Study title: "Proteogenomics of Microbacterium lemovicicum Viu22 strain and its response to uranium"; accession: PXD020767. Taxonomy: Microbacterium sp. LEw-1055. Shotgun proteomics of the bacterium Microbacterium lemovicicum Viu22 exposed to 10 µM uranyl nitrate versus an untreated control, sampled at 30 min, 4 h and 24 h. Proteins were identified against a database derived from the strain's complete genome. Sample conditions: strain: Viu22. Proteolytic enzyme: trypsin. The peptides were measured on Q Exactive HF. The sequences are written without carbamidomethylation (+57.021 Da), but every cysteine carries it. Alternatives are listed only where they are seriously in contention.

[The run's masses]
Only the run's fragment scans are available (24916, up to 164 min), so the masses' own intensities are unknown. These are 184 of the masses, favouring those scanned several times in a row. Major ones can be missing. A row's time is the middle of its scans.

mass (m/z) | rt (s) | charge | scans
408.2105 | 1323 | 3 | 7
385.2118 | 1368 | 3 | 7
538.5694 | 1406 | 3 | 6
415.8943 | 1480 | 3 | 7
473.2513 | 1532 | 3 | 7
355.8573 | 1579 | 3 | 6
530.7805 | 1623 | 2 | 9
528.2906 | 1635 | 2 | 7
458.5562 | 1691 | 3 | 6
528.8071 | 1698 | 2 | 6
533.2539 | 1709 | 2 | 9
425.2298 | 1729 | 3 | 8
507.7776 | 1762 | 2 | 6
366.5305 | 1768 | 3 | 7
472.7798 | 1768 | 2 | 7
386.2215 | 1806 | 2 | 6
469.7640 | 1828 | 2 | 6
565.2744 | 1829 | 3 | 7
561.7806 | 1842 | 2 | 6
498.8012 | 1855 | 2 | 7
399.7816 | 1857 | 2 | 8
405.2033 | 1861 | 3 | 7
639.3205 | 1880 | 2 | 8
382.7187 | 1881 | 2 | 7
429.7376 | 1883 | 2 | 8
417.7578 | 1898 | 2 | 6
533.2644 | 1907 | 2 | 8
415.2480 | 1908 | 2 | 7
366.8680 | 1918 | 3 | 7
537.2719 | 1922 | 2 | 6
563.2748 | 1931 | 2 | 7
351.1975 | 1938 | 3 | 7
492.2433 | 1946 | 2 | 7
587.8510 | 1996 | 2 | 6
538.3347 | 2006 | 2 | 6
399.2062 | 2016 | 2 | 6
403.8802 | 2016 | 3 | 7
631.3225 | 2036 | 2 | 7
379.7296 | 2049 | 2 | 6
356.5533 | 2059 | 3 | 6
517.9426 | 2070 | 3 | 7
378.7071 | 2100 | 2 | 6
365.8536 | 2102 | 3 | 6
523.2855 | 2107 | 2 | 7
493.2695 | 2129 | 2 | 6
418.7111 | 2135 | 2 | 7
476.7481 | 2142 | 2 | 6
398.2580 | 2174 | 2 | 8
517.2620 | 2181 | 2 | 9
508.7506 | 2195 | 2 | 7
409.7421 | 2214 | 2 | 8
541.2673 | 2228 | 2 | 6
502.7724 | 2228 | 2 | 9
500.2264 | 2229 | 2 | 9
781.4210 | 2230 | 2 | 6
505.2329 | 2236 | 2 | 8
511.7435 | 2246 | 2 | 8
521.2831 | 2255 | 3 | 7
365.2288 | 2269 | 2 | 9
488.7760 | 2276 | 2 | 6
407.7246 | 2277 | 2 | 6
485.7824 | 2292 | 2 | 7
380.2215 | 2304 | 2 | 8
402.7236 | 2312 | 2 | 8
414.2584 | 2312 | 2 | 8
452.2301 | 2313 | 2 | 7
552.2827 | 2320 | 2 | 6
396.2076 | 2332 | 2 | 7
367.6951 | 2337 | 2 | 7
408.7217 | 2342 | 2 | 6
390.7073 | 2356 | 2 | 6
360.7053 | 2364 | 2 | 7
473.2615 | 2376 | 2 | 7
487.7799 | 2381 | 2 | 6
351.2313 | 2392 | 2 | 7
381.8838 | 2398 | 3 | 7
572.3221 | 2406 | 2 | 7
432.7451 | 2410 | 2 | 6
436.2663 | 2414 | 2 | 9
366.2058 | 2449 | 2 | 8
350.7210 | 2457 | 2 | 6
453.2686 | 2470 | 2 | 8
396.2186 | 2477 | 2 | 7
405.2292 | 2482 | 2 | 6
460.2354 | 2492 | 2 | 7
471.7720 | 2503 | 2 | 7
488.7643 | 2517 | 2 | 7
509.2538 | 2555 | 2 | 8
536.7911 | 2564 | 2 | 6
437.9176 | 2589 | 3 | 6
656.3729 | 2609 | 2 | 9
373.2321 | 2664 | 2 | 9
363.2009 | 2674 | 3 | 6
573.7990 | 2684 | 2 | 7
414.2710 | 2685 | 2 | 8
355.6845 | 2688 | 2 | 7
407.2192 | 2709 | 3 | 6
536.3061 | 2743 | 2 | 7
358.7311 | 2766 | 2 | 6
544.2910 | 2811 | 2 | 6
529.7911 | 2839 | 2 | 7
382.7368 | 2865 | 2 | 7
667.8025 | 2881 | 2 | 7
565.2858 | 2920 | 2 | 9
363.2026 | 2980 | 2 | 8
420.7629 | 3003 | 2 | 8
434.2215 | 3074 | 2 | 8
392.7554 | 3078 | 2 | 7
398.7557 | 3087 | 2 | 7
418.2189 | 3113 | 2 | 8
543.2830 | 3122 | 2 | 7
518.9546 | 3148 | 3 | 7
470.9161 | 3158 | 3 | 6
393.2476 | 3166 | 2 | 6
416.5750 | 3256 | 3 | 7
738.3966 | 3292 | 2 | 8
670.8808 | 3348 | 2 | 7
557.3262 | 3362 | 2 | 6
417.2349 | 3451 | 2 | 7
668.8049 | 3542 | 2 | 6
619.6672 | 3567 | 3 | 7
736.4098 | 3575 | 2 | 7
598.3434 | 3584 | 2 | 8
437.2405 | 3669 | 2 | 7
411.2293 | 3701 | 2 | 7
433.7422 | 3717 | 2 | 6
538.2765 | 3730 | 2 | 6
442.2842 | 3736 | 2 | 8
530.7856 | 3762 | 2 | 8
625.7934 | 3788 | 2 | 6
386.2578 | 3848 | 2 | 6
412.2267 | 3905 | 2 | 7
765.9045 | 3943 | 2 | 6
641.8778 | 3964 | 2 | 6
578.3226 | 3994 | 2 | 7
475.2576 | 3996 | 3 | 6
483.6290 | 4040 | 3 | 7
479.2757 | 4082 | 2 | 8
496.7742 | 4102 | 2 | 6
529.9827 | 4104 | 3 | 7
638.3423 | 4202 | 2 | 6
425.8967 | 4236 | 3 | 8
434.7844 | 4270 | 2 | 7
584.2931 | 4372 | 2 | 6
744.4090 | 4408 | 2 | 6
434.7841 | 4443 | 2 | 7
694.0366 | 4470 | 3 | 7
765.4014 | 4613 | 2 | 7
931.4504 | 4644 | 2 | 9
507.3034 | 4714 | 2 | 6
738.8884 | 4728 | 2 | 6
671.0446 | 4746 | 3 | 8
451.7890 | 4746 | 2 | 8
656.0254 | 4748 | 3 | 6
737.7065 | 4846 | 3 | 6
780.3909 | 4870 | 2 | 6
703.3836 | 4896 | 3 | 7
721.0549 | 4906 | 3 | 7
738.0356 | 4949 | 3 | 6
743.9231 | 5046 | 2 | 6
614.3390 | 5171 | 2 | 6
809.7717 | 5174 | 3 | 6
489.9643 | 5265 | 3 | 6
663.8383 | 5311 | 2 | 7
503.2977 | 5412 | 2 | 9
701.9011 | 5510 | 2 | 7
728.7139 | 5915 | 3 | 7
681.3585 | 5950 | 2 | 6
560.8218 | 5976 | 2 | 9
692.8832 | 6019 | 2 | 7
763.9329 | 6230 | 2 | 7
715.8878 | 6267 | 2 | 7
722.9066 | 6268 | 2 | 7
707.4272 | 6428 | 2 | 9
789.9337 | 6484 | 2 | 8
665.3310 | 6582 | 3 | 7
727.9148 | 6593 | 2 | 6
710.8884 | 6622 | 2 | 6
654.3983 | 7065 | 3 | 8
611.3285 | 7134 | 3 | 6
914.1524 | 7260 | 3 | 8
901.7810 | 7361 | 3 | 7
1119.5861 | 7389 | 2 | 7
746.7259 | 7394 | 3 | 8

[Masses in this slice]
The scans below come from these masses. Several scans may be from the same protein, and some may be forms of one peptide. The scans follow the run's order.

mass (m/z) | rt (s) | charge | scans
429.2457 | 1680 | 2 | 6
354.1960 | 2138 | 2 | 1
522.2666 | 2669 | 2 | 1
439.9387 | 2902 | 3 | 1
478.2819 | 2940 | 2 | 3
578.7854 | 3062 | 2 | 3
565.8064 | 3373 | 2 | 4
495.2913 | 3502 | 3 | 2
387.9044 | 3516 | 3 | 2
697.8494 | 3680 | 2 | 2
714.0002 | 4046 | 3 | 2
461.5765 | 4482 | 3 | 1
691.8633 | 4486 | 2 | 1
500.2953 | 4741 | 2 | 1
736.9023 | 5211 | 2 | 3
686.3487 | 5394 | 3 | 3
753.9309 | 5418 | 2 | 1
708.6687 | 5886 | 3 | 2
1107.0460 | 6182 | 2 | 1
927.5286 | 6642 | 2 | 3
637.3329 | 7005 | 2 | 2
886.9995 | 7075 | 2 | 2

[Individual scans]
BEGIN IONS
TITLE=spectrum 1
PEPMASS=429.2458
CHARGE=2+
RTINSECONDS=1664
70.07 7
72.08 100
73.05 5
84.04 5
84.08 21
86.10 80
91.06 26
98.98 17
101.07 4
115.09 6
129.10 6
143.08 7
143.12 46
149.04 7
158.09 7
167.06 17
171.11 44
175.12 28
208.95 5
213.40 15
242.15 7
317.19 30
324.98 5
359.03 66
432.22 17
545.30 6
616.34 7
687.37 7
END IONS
Candidate: VAAAIDAAR (99%)
Fragment annotation:
72.08,imm(V)
86.10,imm(L/I)
143.12,a2
171.11,b2
317.19,y3
175.12,y1
432.22,y4
242.15,b3
687.37,y7
158.09,y1-NH3
143.08,int. AA
616.34,y6
545.30,y5
115.09,int. AA-CO

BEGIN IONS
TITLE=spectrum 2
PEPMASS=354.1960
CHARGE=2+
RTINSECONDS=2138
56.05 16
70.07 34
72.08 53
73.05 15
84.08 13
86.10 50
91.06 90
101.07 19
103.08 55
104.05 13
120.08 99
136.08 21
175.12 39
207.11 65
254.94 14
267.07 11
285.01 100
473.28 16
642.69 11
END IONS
Candidate: unknown

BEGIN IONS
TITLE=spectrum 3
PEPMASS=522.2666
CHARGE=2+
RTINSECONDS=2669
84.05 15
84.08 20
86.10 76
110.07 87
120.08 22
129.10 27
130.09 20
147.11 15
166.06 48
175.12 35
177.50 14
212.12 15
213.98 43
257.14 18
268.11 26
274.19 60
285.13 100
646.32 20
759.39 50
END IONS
Candidate: FHLGDAEVR (99%)
Fragment annotation:
285.13,b2
110.07,imm(H)
86.10,imm(L/I)
274.19,y2
759.39,y7
175.12,y1
120.08,imm(F)
646.32,y6
257.14,a2
84.05,imm(E-H2O)

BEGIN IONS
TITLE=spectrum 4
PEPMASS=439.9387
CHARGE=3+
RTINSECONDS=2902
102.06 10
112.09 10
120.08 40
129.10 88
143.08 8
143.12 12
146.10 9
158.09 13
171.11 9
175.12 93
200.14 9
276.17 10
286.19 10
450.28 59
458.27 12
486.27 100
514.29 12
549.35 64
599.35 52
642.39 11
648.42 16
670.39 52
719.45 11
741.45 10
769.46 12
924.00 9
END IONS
Candidate: RVTEIAVVFKR (99%)
Fragment annotation:
486.27,b4
175.12,y1
549.35,y4
450.28,y3
599.35,b5
670.39,b6
120.08,imm(F)
648.42,y5
158.09,y1-NH3
769.46,b7
458.27,a4
143.12,int. AV-CO
642.39,a6
102.06,imm(E)
276.17,int. FK
286.19,y2-NH3
112.09,imm(R-NH3)
171.11,int. AV

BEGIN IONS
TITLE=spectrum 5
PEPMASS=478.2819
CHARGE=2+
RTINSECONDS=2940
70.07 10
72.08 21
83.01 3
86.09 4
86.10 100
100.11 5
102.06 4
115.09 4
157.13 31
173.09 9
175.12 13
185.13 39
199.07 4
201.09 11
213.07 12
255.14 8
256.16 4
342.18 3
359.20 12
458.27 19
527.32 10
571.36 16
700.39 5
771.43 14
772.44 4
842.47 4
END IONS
Candidate: LAAELVSPR (99%)
Fragment annotation:
86.10,imm(L/I)
185.13,b2
157.13,a2
72.08,imm(V)
458.27,y4
571.36,y5
771.43,y7
175.12,y1
359.20,y3
201.09,int. AE
70.07,imm(P)
173.09,int. AE-CO
255.14,y2-NH3
700.39,y6
842.47,y8
256.16,b3
102.06,imm(E)
342.18,y3-NH3

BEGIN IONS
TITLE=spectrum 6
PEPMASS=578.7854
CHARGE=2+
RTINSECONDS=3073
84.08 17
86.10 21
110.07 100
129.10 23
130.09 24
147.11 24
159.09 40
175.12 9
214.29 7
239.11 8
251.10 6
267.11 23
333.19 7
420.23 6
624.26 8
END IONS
Candidate: HEEVELSWK (99%)
Fragment annotation:
110.07,imm(H)
159.09,imm(W)
147.11,y1
130.09,y1-NH3
129.10,y1-H2O
267.11,b2
86.10,imm(L/I)
84.08,imm(K-NH3)
239.11,a2
624.26,b5
333.19,y2
420.23,y3

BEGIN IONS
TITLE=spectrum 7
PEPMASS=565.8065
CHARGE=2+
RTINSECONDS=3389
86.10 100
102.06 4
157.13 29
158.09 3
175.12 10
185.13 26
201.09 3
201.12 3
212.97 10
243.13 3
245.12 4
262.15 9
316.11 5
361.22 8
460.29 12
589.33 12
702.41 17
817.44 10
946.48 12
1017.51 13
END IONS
Candidate: IAEDLEVVSR (99%)
Fragment annotation:
86.10,imm(L/I)
157.13,a2
185.13,b2
702.41,y6
1017.51,y9
460.29,y4
946.48,y8
589.33,y5
817.44,y7
175.12,y1
262.15,y2
361.22,y3
316.11,int. AED
102.06,imm(E)
245.12,y2-NH3
201.09,int. AE
158.09,y1-NH3
243.13,int. LE

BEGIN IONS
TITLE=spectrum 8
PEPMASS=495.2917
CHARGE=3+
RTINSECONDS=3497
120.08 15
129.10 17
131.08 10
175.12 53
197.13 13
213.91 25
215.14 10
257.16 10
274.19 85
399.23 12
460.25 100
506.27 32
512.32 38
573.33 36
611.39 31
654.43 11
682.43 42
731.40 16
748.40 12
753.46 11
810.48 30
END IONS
Candidate: IREIVAAGTLGEVR (99%)
Fragment annotation:
460.25,y4
274.19,y2
175.12,y1
682.43,b6
512.32,b4
573.33,y5
611.39,b5
810.48,b8
731.40,y7
197.13,int. TL-H2O
399.23,b3
654.43,a6
753.46,b7
257.16,y2-NH3
215.14,int. TL

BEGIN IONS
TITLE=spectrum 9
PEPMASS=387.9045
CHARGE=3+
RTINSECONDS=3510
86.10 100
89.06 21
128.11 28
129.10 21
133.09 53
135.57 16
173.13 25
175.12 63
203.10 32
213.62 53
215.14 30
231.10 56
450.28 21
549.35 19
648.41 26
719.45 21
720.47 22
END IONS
Compared with scan 4, this peptide measures about 156.10 Da lighter. Shared peaks include that scan's y1, y3, y4 and y5.
Candidate: VTEIAVVFKR (99%)
Fragment annotation:
86.10,imm(L/I)
175.12,y1
231.10,int. TE
203.10,int. TE-CO
648.41,y5
173.13,a2
719.45,y6
450.28,y3
549.35,y4

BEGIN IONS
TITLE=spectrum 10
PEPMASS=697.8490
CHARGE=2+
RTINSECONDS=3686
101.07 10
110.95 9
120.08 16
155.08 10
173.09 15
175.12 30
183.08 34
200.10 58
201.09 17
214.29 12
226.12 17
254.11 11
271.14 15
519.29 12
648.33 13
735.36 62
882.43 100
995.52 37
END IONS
Candidate: EAAQLFSESSVAR (99%)
Fragment annotation:
882.43,y8
735.36,y7
200.10,int. AQ
995.52,y9
183.08,b2-H2O
175.12,y1
201.09,b2
120.08,imm(F)
271.14,int. AAQ
173.09,a2
648.33,y6
519.29,y5
254.11,b3-H2O
101.07,imm(Q)

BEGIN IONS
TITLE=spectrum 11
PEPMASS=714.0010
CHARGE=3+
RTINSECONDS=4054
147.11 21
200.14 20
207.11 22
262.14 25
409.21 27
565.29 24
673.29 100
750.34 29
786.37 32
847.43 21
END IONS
Candidate: TREGNDLIAEM(+15.99)EEAGVFDK (90%)
Fragment annotation:
673.29,b6
786.37,b7
409.21,y3
262.14,y2
565.29,y5
147.11,y1

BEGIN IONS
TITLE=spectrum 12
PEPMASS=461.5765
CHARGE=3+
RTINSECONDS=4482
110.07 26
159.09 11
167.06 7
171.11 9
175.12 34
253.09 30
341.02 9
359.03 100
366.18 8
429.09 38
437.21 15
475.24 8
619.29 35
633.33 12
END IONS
Candidate: HDIALTLGSGWGR (99%)
Fragment annotation:
619.29,y6
175.12,y1
253.09,b2
110.07,imm(H)
437.21,b4
633.33,b6-H2O
159.09,imm(W)
171.11,int. LG
475.24,y4
366.18,b3

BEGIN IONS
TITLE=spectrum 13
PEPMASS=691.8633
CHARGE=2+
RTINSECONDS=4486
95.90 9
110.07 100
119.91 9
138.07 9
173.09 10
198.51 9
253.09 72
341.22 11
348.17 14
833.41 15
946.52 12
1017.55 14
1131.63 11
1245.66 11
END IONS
Candidate: HDIALTLGSGWGR (90%)
Fragment annotation:
110.07,imm(H)
253.09,b2
833.41,y8
348.17,b3-H2O
1017.55,y10
946.52,y9
1245.66,y12

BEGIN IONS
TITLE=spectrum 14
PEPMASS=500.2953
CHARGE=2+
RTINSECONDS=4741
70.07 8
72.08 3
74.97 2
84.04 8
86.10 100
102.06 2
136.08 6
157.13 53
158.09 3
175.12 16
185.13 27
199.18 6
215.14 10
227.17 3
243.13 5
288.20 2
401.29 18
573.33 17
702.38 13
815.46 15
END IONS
Candidate: ALLEGDLLR (99%)
Fragment annotation:
86.10,imm(L/I)
157.13,a2
185.13,b2
401.29,y3
573.33,y5
175.12,y1
815.46,y7
702.38,y6
215.14,int. LE-CO
84.04,imm(E-H2O)
199.18,int. LL-CO
243.13,int. LE
158.09,y1-NH3
227.17,int. LL
288.20,y2
102.06,imm(E)

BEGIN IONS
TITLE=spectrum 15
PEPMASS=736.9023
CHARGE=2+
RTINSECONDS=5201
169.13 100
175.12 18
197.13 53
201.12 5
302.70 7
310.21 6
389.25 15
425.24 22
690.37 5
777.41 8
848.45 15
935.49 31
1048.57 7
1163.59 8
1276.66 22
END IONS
Candidate: PVLDLSASSVDLTR (99%)
Fragment annotation:
169.13,a2
197.13,b2
935.49,y9
1276.66,y12
425.24,b4
175.12,y1
389.25,y3
848.45,y8
777.41,y7
1163.59,y11
1048.57,y10
310.21,b3
201.12,int. LS
690.37,y6

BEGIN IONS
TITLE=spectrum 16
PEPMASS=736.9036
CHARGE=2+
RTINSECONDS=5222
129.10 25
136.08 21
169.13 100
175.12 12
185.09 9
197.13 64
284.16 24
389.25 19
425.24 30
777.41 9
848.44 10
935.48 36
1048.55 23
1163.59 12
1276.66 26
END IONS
Same precursor as scan 15 and at about the same time. Recurring here: scan 15's y1, y3, y7, y8, y9, y10, y11 and y12.
Candidate: PVLDLSASSVDLTR (99%)
Fragment annotation:
169.13,a2
197.13,b2
935.48,y9
425.24,b4
1276.66,y12
1048.55,y10
389.25,y3
175.12,y1
1163.59,y11
848.44,y8
777.41,y7

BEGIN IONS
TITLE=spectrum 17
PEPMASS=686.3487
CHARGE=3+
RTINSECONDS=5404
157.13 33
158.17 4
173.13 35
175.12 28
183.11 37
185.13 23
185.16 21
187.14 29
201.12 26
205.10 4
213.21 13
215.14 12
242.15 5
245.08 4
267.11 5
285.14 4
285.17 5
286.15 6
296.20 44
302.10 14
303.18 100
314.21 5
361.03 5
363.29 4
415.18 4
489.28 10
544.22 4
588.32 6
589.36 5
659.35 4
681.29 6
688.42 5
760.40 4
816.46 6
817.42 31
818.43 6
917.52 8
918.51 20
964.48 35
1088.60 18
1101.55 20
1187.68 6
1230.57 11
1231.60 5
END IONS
Candidate: VTLVGDELEHFGTAGLDQR (99%)
Fragment annotation:
303.18,y2
296.20,b3-H2O
183.11,b2-H2O
173.13,a2
964.48,y9
817.42,y8
187.14,int. TL-CO
175.12,y1
201.12,b2
1101.55,y10
302.10,int. GDE
215.14,int. TL
1230.57,y11
286.15,y2-NH3
588.32,y5
314.21,b3
267.11,int. EH
242.15,int. AGL
285.17,y2-H2O
245.08,int. DE
760.40,y7
285.14,int. HF
205.10,int. FG
415.18,int. GDEL
659.35,y6

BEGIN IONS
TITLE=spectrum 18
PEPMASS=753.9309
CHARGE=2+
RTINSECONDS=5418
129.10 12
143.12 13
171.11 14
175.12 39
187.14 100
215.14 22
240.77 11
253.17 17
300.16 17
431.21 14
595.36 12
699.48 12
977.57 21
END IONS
Candidate: TLTDVYDKIGLLR (90%)
Fragment annotation:
187.14,a2
175.12,y1
215.14,b2
977.57,y8
171.11,int. IG
431.21,b4
143.12,int. IG-CO
699.48,y6

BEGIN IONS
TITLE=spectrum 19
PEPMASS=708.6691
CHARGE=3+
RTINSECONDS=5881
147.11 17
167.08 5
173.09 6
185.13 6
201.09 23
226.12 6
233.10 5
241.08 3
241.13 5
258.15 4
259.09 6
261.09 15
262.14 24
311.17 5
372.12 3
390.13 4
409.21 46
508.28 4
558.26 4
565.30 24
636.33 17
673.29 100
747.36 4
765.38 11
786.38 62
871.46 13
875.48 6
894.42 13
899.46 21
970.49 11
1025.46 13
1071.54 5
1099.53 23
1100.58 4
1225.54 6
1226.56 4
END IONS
Relative to scan 11, the neutral mass is about 16.00 Da lighter. Recurring here: that scan's b6, b7, y1, y2, y3 and y5.
Candidate: TREGNDLIAEMEEAGVFDK (99%)
Fragment annotation:
673.29,b6
786.38,b7
409.21,y3
262.14,y2
565.30,y5
201.09,int. AE
1099.53,b10
899.46,b8
147.11,y1
636.33,y6
261.09,int. EM
1025.46,y9
894.42,y8
871.46,a8
970.49,b9
765.38,y7
173.09,int. AE-CO
185.13,int. IA
259.09,int. EE
1225.54,y11
233.10,int. EM-CO
1071.54,a10
241.13,b2-NH3
558.26,b5
747.36,y7-H2O
508.28,y4
258.15,b2
390.13,int. EME
241.08,int. EE-H2O
372.12,int. EME-H2O

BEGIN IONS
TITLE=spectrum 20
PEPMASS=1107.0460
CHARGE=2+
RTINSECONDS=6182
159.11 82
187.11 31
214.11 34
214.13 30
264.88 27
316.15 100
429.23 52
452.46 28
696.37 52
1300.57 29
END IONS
Candidate: SVELIELEESTATDYGITSR (60%)
Fragment annotation:
316.15,b3
159.11,a2
429.23,b4
696.37,y6
187.11,b2

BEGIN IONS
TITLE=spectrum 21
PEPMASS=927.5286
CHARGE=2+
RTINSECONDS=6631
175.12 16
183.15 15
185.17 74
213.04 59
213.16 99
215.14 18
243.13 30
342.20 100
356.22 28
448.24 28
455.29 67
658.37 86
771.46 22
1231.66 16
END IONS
Candidate: VLELIVADTELPITEAK (90%)
Fragment annotation:
342.20,b3
213.16,b2
658.37,y6
185.17,a2
455.29,b4
243.13,int. LE
448.24,y4
356.22,int. LEL
771.46,y7
215.14,int. IT

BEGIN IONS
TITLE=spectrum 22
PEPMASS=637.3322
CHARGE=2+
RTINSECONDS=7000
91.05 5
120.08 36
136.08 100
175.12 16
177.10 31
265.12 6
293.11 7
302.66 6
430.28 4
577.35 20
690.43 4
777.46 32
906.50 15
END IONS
Candidate: GFYESIFAALR (99%)
Fragment annotation:
136.08,imm(Y)
120.08,imm(F)
777.46,y7
177.10,a2
577.35,y5
175.12,y1
906.50,y8
293.11,int. YE
265.12,int. YE-CO
690.43,y6
430.28,y4

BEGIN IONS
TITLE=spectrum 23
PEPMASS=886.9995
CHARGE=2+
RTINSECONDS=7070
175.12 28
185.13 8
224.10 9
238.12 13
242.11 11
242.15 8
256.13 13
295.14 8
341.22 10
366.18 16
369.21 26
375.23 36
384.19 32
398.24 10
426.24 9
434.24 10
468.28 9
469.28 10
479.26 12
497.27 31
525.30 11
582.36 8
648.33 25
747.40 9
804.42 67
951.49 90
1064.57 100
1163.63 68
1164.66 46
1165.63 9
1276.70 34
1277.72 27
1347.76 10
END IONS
Candidate: IAGPSALVIFGVTGDLSR (99%)
Fragment annotation:
1064.57,y10
951.49,y9
1163.63,y11
804.42,y8
375.23,y3
497.27,b6
175.12,y1
369.21,int. PSAL
648.33,y6
238.12,int. PSA-H2O
256.13,int. PSA
479.26,b6-H2O
242.11,int. GPS
1347.76,y13
398.24,a5
426.24,b5
224.10,int. GPS-H2O
747.40,y7
468.28,int. PSALV
185.13,b2
242.15,b3

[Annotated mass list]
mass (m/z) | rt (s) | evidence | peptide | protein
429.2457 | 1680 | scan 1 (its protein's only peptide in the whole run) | VAAAIDAAR | Alpha/beta hydrolase (A0A4Y3QMJ1) (rests on one peptide)
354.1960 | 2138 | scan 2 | unknown | -
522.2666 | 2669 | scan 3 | FHLGDAEVR | -
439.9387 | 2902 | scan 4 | RVTEIAVVFKR | zwf
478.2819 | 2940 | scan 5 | LAAELVSPR | -
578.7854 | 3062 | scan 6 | HEEVELSWK | zwf
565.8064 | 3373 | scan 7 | IAEDLEVVSR | -
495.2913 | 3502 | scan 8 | IREIVAAGTLGEVR | -
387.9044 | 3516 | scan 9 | VTEIAVVFKR | zwf
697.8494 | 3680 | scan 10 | EAAQLFSESSVAR | -
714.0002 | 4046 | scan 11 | TREGNDLIAEM(+15.99)EEAGVFDK | -
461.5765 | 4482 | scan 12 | HDIALTLGSGWGR | -
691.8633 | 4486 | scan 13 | HDIALTLGSGWGR | -
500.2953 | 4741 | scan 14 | ALLEGDLLR | -
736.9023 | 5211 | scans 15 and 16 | PVLDLSASSVDLTR | -
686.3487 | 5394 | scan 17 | VTLVGDELEHFGTAGLDQR | -
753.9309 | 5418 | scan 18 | TLTDVYDKIGLLR | -
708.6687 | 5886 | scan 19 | TREGNDLIAEMEEAGVFDK | -
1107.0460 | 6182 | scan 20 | SVELIELEESTATDYGITSR (uncertain) | -
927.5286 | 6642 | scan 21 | VLELIVADTELPITEAK | -
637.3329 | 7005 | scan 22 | GFYESIFAALR | -
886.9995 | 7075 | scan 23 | IAGPSALVIFGVTGDLSR | zwf

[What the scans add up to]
- Scans 4, 6, 9 and 23: 4 peptides of Glucose-6-phosphate dehydrogenase (zwf, A0ACD4BAP3, Microbacterium maritypicum). These scans cover residues 23-40, 372-382 and 465-473 of its 516 residues.